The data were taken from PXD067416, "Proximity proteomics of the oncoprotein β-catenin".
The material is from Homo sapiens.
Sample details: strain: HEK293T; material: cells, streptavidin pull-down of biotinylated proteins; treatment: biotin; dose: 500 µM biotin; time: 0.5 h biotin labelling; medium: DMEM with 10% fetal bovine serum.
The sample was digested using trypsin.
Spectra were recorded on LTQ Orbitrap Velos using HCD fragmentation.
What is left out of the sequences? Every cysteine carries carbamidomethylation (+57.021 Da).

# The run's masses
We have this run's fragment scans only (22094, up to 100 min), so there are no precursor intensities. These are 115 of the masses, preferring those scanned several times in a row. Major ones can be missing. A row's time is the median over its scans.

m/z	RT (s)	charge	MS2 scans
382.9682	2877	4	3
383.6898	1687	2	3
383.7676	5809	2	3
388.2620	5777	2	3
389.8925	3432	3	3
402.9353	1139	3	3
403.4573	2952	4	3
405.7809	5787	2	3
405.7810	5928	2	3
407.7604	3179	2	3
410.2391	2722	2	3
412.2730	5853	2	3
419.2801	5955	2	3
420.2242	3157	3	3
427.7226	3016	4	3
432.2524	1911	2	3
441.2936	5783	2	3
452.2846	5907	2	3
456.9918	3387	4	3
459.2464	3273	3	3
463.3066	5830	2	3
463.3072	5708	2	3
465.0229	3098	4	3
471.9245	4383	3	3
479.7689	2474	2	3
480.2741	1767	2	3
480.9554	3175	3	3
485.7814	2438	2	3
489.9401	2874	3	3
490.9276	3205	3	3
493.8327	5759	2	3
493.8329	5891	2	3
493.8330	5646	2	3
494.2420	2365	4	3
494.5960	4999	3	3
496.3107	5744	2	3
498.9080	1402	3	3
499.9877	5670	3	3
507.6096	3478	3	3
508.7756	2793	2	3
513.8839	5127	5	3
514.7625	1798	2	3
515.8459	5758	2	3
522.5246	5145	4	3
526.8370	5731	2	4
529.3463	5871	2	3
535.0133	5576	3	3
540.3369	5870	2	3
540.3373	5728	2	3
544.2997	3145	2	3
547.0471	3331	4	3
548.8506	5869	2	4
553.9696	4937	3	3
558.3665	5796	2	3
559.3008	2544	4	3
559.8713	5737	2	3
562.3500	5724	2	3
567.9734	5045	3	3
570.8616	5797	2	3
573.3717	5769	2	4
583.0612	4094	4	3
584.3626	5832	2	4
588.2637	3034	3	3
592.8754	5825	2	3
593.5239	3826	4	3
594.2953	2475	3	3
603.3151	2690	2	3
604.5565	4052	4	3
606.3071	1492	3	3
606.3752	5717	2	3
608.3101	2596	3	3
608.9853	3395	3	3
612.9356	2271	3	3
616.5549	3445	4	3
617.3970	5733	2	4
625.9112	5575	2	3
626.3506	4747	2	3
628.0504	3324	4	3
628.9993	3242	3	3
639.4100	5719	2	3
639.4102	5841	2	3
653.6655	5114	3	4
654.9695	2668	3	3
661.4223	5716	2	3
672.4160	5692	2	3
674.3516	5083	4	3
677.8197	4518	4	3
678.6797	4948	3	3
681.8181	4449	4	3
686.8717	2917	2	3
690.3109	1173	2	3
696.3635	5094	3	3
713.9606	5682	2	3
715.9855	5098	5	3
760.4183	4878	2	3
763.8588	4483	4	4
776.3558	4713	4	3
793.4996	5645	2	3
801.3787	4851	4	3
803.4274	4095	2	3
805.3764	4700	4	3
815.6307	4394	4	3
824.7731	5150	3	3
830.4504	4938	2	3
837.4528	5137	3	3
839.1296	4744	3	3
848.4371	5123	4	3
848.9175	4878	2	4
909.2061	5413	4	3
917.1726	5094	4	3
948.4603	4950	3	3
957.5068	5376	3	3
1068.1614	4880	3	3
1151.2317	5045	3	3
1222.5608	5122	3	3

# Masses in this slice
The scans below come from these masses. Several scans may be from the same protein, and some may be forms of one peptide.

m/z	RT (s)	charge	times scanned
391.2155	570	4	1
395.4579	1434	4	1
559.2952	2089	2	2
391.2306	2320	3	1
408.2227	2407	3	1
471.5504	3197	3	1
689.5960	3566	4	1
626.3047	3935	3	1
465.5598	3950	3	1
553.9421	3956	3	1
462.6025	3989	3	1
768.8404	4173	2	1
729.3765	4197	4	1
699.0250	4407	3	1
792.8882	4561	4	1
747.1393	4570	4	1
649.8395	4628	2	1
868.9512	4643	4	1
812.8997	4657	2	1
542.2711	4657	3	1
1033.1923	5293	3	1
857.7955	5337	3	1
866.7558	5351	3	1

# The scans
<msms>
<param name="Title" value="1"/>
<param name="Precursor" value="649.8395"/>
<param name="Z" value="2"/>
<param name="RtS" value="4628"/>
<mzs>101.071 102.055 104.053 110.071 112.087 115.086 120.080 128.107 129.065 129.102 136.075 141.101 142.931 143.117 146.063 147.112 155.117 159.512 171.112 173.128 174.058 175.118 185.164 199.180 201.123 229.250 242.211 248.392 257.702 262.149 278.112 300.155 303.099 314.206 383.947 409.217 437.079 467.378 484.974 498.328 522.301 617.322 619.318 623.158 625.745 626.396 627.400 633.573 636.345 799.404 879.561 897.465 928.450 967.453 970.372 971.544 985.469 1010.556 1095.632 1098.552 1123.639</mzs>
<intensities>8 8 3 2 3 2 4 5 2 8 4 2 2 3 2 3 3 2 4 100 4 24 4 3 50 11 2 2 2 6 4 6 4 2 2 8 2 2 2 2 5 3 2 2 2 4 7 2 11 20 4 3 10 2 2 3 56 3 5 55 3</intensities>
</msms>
What each peak is:
  175.12 y1
  262.15 y2
  409.22 y3
  522.30 y4
  636.35 y5
  799.40 y6
  928.45 y7
  985.47 y8
  1098.55 y9
  201.12 b2
  314.21 b3
  619.32 y5-NH3
  967.45 y8-H2O
  173.13 a2
  143.12 internal LG-CO
  171.11 internal LG
  278.11 internal YN
  300.16 internal LGE
  102.06 imm. E
  112.09 imm. R-NH3
  120.08 imm. F
  136.08 imm. Y
Best match: TVLGEYNLFSR (near certain, 99%)
Source protein: Protein TASOR (TASOR, Q9UK61)

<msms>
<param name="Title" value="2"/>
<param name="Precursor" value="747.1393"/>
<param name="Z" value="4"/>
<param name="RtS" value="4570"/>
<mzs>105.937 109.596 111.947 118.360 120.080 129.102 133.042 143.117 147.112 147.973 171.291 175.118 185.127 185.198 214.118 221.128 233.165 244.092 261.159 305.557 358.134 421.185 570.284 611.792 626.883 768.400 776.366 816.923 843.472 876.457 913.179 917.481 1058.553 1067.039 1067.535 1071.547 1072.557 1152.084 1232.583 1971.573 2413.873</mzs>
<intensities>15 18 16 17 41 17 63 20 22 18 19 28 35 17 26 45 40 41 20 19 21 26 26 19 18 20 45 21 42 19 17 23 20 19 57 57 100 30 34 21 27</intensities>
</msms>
What each peak is:
  175.12 y1
  876.46 y7
  816.92 y14^2
  1067.04 y19^2
  1152.08 y21^2
  768.40 y21^3
  214.12 b2
  570.28 b5
Best match: VNDQLIAVNGESLLGKTNQDAMETLRR (very likely, 90%)
Source protein: Partitioning defective 3 homolog (PARD3, Q8TEW0)

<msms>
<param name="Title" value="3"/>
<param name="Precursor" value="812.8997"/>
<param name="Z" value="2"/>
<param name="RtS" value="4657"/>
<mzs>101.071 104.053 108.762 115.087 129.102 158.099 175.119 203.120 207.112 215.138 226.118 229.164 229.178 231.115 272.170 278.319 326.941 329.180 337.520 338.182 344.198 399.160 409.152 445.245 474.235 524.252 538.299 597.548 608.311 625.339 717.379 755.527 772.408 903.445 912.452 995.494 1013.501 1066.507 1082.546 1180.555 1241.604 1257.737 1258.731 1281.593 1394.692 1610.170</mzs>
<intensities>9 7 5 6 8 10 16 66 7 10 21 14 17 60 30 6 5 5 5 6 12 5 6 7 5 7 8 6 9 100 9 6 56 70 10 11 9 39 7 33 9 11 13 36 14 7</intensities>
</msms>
What each peak is:
  175.12 y1
  272.17 y2
  625.34 y5
  772.41 y6
  903.45 y7
  1066.51 y8
  1180.56 y9
  1281.59 y10
  1394.69 y11
  231.12 b2
  344.20 b3
  445.25 b4
  608.31 y5-NH3
  203.12 a2
  215.14 internal LT
  226.12 internal PQ
  329.18 internal LTN
  409.15 internal NYM
  101.07 imm. Q
  104.05 imm. M
Best match: MVLTNYMFPQQPR (near certain, 99%)
Source protein: Erbin (ERBIN, Q96RT1)

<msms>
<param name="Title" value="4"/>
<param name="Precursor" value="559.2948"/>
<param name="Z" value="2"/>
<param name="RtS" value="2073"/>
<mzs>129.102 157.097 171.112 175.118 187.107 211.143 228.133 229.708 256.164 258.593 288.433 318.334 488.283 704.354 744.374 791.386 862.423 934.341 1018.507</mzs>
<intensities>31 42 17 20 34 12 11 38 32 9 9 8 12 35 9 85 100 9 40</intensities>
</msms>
What each peak is:
  175.12 y1
  488.28 y4
  704.35 y6
  791.39 y7
  862.42 y8
  1018.51 y10
  157.10 b2
  256.16 b3
  129.10 a2
  171.11 internal VA
  228.13 internal GVA
Best match: VGVASSEELAR (near certain, 99%)
Source protein: Synaptosomal-associated protein 29 (SNAP29, O95721)

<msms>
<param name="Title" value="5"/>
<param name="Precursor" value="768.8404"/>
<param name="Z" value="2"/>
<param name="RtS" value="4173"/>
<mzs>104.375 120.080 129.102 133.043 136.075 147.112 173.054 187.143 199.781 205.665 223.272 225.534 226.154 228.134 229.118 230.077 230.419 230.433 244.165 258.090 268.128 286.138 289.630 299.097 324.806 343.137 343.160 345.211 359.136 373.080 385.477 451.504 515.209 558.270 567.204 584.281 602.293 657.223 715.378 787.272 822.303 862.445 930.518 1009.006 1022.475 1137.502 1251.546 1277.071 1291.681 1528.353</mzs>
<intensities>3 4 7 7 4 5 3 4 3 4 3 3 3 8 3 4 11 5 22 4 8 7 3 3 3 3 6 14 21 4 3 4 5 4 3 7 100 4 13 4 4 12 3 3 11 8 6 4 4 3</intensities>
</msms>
What each peak is:
  147.11 y1
  244.17 y2
  345.21 y3
  602.29 y5
  715.38 y6
  862.45 y7
  1022.48 y8
  1137.50 y9
  1251.55 y10
  173.05 b2
  286.14 b3
  515.21 b5
  822.30 b7
  129.10 y1-H2O
  226.15 y2-H2O
  584.28 y5-H2O
  268.13 b3-H2O
  657.22 b6-H2O
  228.13 internal LN
  229.12 internal DL
  230.08 internal ND
  258.09 internal PC
  343.16 internal DLN
  359.14 internal PCT
  120.08 imm. F
  133.04 imm. C(cam)
Best match: GDLNDCFIPCTPK (near certain, 99%)
Source protein: C-1-tetrahydrofolate synthase, cytoplasmic (MTHFD1, P11586)

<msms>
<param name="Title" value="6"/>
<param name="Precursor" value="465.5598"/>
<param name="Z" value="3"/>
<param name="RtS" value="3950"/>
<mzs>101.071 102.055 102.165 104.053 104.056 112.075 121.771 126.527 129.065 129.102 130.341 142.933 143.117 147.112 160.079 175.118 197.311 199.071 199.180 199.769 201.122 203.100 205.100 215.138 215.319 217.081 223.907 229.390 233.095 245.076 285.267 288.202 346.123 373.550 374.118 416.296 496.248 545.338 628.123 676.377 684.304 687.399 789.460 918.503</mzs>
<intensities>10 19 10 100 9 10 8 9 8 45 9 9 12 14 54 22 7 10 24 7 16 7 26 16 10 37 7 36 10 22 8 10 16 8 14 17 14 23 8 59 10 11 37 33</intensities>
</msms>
What each peak is:
  175.12 y1
  288.20 y2
  416.30 y3
  545.34 y4
  676.38 y5
  789.46 y6
  918.50 y7
  233.10 b2
  205.10 a2
  346.12 internal TDE
  374.12 internal DEE
  102.06 imm. E
  104.05 imm. M
Best match: MTDEEIMEKLR (near certain, 99%)
Source protein: Serine/threonine-protein kinase PAK 2 (PAK2, Q13177)

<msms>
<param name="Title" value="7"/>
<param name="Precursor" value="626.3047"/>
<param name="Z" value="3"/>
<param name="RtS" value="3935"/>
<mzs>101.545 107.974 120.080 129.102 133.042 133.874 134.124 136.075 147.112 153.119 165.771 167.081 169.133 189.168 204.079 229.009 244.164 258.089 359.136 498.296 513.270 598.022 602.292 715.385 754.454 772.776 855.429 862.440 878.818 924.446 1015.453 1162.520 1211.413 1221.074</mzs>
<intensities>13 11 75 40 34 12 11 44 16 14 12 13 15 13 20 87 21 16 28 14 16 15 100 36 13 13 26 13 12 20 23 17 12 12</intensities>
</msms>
Relative to scan 5, this peptide measures about 340.23 Da heavier. The peaks in common include that scan's y1, y2, y5 and y7. Moved by the same mass: that scan's b2 to 513.27 (b5 here), b5 to 855.43 (b8 here), b7 to 1162.52 (b10 here).
What each peak is:
  147.11 y1
  244.16 y2
  602.29 y5
  862.44 y7
  513.27 b5
  855.43 b8
  1015.45 b9
  1162.52 b10
  129.10 y1-H2O
  258.09 internal PC
  359.14 internal PCT
  120.08 imm. F
  133.04 imm. C(cam)
Best match: LARGDLNDCFIPCTPK (very likely, 90%)
Source protein: C-1-tetrahydrofolate synthase, cytoplasmic (MTHFD1, P11586)

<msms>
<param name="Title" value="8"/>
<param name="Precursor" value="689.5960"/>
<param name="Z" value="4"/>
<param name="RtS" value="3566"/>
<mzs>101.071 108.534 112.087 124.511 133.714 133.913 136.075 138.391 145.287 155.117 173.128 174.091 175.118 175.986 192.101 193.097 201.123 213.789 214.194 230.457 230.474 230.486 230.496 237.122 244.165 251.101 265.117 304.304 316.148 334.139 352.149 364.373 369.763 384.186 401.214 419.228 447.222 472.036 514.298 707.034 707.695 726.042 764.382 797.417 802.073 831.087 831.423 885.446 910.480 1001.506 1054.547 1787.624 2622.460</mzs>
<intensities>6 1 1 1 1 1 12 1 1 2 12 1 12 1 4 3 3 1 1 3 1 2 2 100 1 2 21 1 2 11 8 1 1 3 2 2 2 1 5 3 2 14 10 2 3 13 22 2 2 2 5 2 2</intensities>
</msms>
What each peak is:
  175.12 y1
  401.21 y3
  514.30 y4
  1054.55 y9
  797.42 y14^2
  707.03 y19^3
  726.04 y20^3
  764.38 y21^3
  802.07 y22^3
  831.09 y23^3
  885.45 y24^3
  265.12 b2
  352.15 b3
  384.19 y3-NH3
  910.48 y16-NH3^2
  334.14 b3-H2O
  447.22 b4-H2O
  237.12 a2
  173.13 internal SI-CO
  201.12 internal SI
  251.10 internal YS
  316.15 internal SID
  101.07 imm. Q
  112.09 imm. R-NH3
  136.08 imm. Y
  831.42 y23^3 iso1
Best match: TYSIDGPNASRPQSARPSINEIPER (very likely, 90%)
Source protein: Erbin (ERBIN, Q96RT1)

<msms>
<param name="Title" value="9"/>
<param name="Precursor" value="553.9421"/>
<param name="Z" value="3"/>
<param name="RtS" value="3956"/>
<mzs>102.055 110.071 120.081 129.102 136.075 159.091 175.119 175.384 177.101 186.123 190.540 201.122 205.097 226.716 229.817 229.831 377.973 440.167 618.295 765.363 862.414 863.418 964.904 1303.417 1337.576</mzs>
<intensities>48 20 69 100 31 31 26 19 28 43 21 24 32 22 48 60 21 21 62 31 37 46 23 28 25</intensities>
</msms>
What each peak is: nothing assigned
Best match: unidentified

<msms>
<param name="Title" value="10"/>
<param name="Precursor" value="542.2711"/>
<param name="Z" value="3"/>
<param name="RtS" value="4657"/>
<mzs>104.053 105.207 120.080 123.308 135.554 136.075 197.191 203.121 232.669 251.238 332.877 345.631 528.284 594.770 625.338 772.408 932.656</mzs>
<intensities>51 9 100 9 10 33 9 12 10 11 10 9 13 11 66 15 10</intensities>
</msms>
What each peak is:
  528.28 y4
  625.34 y5
  772.41 y6
  203.12 a2
  104.05 imm. M
  120.08 imm. F
  136.08 imm. Y
Best match: MVLTNYMFPQQPR (very likely, 90%)
Source protein: Erbin (ERBIN, Q96RT1)

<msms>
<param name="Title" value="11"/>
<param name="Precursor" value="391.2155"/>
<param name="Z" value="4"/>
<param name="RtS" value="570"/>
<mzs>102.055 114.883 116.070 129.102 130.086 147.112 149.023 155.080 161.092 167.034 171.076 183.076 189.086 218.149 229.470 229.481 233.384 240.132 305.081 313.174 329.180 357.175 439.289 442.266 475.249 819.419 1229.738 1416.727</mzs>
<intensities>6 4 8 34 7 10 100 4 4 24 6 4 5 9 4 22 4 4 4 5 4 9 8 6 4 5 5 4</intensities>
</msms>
What each peak is:
  147.11 y1
  218.15 y2
  475.25 y4
  819.42 y7
  442.27 b4
  129.10 y1-H2O
  130.09 y1-NH3
  329.18 y3-H2O
  102.06 imm. E
Best match: LKEAISTSKEQEAK (very likely, 90%)
Source protein: Synaptosomal-associated protein 29 (SNAP29, O95721)

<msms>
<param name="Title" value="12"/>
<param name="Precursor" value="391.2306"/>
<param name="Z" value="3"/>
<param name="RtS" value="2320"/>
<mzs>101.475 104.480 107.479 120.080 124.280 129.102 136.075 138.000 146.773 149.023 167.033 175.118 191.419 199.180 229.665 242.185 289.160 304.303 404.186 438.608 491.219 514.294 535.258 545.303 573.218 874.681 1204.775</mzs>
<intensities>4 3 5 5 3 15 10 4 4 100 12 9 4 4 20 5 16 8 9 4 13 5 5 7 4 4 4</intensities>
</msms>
What each peak is:
  175.12 y1
  289.16 y2
  404.19 y3
  491.22 y4
  242.19 b2
Best match: LKVINLSDNR (near certain, 99%)
Source protein: Erbin (ERBIN, Q96RT1)

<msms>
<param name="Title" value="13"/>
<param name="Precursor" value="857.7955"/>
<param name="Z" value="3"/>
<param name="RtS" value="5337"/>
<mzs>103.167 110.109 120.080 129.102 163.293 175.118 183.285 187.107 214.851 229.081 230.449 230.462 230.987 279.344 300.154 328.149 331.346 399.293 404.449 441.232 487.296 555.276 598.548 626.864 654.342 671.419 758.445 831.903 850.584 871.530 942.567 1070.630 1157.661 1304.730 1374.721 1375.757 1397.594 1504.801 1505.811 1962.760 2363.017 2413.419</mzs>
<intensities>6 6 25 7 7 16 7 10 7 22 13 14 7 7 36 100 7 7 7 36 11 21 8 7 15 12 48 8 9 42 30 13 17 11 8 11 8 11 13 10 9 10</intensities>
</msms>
What each peak is:
  175.12 y1
  487.30 y4
  671.42 y6
  758.45 y7
  871.53 y8
  942.57 y9
  1070.63 y10
  1157.66 y11
  1304.73 y12
  1375.76 y13
  1504.80 y14
  229.08 b2
  328.15 b3
  441.23 b4
  555.28 b5
  654.34 b6
  300.15 a3
  187.11 internal VS
  120.08 imm. F
  1505.81 y14 iso1
Best match: (+42.01)-ADVINVSVNLEAFSQAISAIQALR (near certain, 99%)
Source protein: Mediator of RNA polymerase II transcription subunit 27 (MED27, Q6P2C8)

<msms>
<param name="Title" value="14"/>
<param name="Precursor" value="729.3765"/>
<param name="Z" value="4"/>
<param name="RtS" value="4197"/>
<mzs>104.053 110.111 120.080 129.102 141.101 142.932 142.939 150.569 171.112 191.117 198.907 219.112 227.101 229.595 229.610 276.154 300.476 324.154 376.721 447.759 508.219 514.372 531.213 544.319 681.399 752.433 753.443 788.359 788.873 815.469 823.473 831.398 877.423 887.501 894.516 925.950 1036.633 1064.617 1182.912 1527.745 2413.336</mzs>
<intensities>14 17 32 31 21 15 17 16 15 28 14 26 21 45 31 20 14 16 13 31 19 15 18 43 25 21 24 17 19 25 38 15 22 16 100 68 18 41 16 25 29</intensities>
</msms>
What each peak is:
  276.15 y2
  1527.75 y13
  877.42 y15^2
  925.95 y16^2
  681.40 b7
  752.43 b8
  376.72 b8^2
  823.47 b9
  894.52 b10
  447.76 b10^2
  1064.62 b12
  129.10 y1-H2O
  120.08 b2-NH3^2
  171.11 internal AV
  227.10 internal PE
  324.15 internal PPE
Best match: VRPGSALAAAVAPPEPAEPVRDVSWDEK (very likely, 90%)
Source protein: G protein-regulated inducer of neurite outgrowth 1 (GPRIN1, Q7Z2K8)

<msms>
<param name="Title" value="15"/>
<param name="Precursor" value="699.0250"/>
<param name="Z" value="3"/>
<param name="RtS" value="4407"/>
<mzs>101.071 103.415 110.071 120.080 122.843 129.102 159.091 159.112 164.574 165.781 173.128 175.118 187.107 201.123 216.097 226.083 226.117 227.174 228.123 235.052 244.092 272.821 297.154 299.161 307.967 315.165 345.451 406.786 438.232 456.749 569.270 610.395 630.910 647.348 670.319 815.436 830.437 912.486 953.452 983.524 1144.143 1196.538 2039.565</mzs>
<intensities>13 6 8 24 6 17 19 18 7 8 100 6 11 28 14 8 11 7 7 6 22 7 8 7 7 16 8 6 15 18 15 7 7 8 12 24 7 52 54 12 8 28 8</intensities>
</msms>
What each peak is:
  175.12 y1
  647.35 y5
  815.44 y7
  912.49 y8
  456.75 y8^2
  983.52 y9
  187.11 b2
  159.11 a2
  297.15 internal PQA
  101.07 imm. Q
  120.08 imm. F
Best match: SVATGPMTPQAAAPPAFPEVR (very likely, 90%)
Source protein: G protein-regulated inducer of neurite outgrowth 1 (GPRIN1, Q7Z2K8)

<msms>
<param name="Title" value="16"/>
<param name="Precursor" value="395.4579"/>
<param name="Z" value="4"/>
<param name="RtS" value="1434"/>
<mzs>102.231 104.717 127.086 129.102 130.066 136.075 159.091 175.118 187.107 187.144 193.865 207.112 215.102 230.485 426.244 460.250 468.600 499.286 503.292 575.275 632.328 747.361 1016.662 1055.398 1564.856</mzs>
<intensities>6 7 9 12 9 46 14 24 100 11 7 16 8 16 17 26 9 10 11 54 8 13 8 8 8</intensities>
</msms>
What each peak is:
  175.12 y1
  503.29 y4
  632.33 y5
  747.36 y6
  499.29 b5
  136.08 imm. Y
Best match: KVVGDVAYDEAKER (very likely, 90%)
Source protein: C-1-tetrahydrofolate synthase, cytoplasmic (MTHFD1, P11586)

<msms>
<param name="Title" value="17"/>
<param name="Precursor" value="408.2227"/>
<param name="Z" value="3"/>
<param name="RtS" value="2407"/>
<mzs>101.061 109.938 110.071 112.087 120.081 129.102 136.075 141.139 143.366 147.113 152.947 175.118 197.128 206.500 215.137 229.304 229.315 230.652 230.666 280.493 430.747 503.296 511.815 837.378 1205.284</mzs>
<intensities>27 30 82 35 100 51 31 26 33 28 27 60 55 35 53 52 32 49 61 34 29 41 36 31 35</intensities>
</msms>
What each peak is: nothing assigned
Best match: unknown

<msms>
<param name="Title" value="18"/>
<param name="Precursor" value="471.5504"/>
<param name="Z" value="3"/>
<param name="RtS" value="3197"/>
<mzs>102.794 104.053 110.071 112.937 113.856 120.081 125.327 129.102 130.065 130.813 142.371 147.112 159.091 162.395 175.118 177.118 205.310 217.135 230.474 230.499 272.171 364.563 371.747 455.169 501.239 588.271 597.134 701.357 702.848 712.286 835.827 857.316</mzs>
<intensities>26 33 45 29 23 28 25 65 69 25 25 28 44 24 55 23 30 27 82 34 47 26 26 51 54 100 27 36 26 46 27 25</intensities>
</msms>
What each peak is:
  175.12 y1
  501.24 y4
  588.27 y5
  701.36 y6
  455.17 b4
  712.29 b6
  104.05 imm. M
  110.07 imm. H
  159.09 imm. W
Best match: HGEMWAISPNDR (very likely, 90%)
Source protein: Erbin (ERBIN, Q96RT1)

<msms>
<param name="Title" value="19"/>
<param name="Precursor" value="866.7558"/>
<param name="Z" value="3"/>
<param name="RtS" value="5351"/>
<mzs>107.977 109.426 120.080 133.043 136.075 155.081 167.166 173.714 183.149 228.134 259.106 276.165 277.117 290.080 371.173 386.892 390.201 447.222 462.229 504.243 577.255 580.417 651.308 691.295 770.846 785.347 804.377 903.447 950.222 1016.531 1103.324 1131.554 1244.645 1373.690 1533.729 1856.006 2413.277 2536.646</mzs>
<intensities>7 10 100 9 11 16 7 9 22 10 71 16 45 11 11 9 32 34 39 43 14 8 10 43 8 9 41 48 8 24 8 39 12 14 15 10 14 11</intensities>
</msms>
What each peak is:
  276.17 y2
  462.23 y4
  577.26 y5
  691.30 y6
  804.38 y7
  903.45 y8
  1016.53 y9
  1131.55 y10
  1244.65 y11
  1373.69 y12
  277.12 b2
  390.20 b3
  447.22 b4
  504.24 b5
  651.31 b6
  259.11 b2-H2O
  155.08 internal GP
  228.13 internal LN
  290.08 internal CE
  371.17 internal PIC
  120.08 imm. F
  133.04 imm. C(cam)
Best match: (+42.01)-SFLGGFFGPICEIDIVLNDGETR (near certain, 99%)
Source protein: Vacuolar protein sorting-associated protein 26A (VPS26A, O75436)

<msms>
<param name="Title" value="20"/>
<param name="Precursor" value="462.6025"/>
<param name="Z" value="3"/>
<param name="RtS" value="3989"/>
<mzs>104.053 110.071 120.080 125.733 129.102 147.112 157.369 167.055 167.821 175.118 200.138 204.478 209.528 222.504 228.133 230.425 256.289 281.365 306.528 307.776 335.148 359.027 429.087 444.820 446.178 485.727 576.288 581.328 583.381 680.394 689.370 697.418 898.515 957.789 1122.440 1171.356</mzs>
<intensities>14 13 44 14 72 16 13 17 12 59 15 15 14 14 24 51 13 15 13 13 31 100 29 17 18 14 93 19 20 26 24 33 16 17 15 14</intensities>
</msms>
What each peak is:
  175.12 y1
  335.15 y2
  576.29 y4
  689.37 y5
  583.38 b5
  697.42 b6
  446.18 y3-NH3
  680.39 b6-NH3
Best match: VKELINLIQCR (near certain, 98%)
Source protein: Protein TASOR (TASOR, Q9UK61)

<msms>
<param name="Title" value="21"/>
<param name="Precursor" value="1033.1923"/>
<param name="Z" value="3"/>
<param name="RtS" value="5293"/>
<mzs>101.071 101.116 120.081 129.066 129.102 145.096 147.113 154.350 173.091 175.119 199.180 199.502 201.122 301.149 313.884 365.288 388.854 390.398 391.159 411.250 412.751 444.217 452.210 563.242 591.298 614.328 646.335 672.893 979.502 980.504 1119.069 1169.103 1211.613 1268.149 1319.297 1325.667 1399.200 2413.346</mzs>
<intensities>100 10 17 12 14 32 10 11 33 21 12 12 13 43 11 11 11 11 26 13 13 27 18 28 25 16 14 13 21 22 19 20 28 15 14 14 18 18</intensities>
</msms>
What each peak is:
  175.12 y1
  591.30 y4
  1211.61 y22^2
  1268.15 y23^2
  1325.67 y24^2
  1399.20 y25^2
  173.09 b2
  301.15 b3
  563.24 b5
  145.10 a2
  391.16 internal QFD
  101.07 imm. Q
  120.08 imm. F
Best match: TAQFDISVASEIMAVLALTTSLEDMRER (very likely, 90%)
Source protein: C-1-tetrahydrofolate synthase, cytoplasmic (MTHFD1, P11586)

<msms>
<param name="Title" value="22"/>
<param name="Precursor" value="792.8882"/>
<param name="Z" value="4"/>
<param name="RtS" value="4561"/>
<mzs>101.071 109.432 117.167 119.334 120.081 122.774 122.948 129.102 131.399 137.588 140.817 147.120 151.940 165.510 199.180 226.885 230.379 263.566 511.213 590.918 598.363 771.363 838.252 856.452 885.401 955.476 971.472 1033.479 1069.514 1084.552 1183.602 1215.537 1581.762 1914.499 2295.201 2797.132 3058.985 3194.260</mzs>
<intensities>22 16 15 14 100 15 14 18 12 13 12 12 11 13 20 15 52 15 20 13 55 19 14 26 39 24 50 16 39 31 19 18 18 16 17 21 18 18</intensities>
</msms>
What each peak is:
  955.48 y8
  1069.51 y9
  1581.76 y14
  771.36 b6
  885.40 b7
  129.10 y1-H2O
  1215.54 b10-H2O
  101.07 imm. Q
  120.08 imm. F
Best match: IRQEDENFNSLLQNGDILNSSTEEKFK (toss-up, 60%)
Source protein: Erbin (ERBIN, Q96RT1), if the peptide is right

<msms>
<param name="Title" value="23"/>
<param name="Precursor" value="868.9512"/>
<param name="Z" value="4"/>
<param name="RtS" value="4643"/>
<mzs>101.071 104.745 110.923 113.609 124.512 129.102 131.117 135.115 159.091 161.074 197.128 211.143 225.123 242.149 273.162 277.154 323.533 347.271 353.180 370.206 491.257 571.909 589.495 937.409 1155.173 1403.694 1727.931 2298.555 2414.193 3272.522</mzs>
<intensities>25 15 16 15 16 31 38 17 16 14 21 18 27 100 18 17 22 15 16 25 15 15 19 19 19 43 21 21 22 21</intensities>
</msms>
What each peak is:
  937.41 y8
  1403.69 y12
  242.15 b2
  370.21 b3
  129.10 y1-H2O
  225.12 b2-NH3
  353.18 b3-NH3
  101.07 imm. Q
  159.09 imm. W
Best match: LQQLTAMWLSDNQSKPLIPLQKETDSETQK selected as M+2 (toss-up, 50%); alternatively LQQLTAMWLSDN(+0.98)QSKPLIPLQKETDSETQK selected as M+1 (long shot, 5%)
Source protein: Erbin (ERBIN, Q96RT1), if the peptide is right

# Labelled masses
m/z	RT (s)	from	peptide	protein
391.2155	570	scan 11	LKEAISTSKEQEAK	SNAP29
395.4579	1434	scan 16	KVVGDVAYDEAKER	MTHFD1
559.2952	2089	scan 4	VGVASSEELAR	SNAP29
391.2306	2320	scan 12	LKVINLSDNR	ERBIN
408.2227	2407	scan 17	unknown	-
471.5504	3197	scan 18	HGEMWAISPNDR	ERBIN
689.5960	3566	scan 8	TYSIDGPNASRPQSARPSINEIPER	ERBIN
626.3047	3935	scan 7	LARGDLNDCFIPCTPK	MTHFD1
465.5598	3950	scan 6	MTDEEIMEKLR	PAK2
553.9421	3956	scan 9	unknown	-
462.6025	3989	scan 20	VKELINLIQCR	TASOR
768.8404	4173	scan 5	GDLNDCFIPCTPK	MTHFD1
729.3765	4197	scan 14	VRPGSALAAAVAPPEPAEPVRDVSWDEK	GPRIN1
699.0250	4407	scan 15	SVATGPMTPQAAAPPAFPEVR	GPRIN1
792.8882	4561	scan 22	IRQEDENFNSLLQNGDILNSSTEEKFK (uncertain)	ERBIN, if the peptide is right
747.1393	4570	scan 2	VNDQLIAVNGESLLGKTNQDAMETLRR	PARD3
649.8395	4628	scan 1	TVLGEYNLFSR	TASOR
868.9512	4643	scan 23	LQQLTAMWLSDNQSKPLIPLQKETDSETQK selected as M+2 (uncertain)	ERBIN, if the peptide is right
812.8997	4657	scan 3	MVLTNYMFPQQPR	ERBIN
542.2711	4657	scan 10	MVLTNYMFPQQPR	ERBIN
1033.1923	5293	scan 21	TAQFDISVASEIMAVLALTTSLEDMRER	MTHFD1
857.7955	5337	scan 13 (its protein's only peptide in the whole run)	(+42.01)-ADVINVSVNLEAFSQAISAIQALR	MED27 (rests on one peptide)
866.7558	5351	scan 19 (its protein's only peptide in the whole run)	(+42.01)-SFLGGFFGPICEIDIVLNDGETR	VPS26A (rests on one peptide)

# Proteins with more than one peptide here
- Scans 1 and 20: 2 peptides of Protein TASOR (TASOR, Q9UK61). These scans cover residues 681-691 and 1020-1030 of its 1670 residues.
- Scans 3, 8, 10, 12 and 18: 4 peptides of Erbin (ERBIN, Q96RT1). These scans cover residues 370-379, 420-432, 1053-1064 and 1131-1155 of its 1412 residues. Scans 22 and 23 may belong here too.
- Scans 4 and 11: 2 peptides of Synaptosomal-associated protein 29 (SNAP29, O95721). These scans cover residues 73-83 and 146-159 of its 258 residues.
- Scans 5, 7, 16 and 21: 4 peptides of C-1-tetrahydrofolate synthase, cytoplasmic (MTHFD1, P11586). These scans cover residues 135-150, 251-264 and 558-585 of its 935 residues.
- Scans 14 and 15: 2 peptides of G protein-regulated inducer of neurite outgrowth 1 (GPRIN1, Q7Z2K8). These scans cover residues 870-918 of its 1008 residues.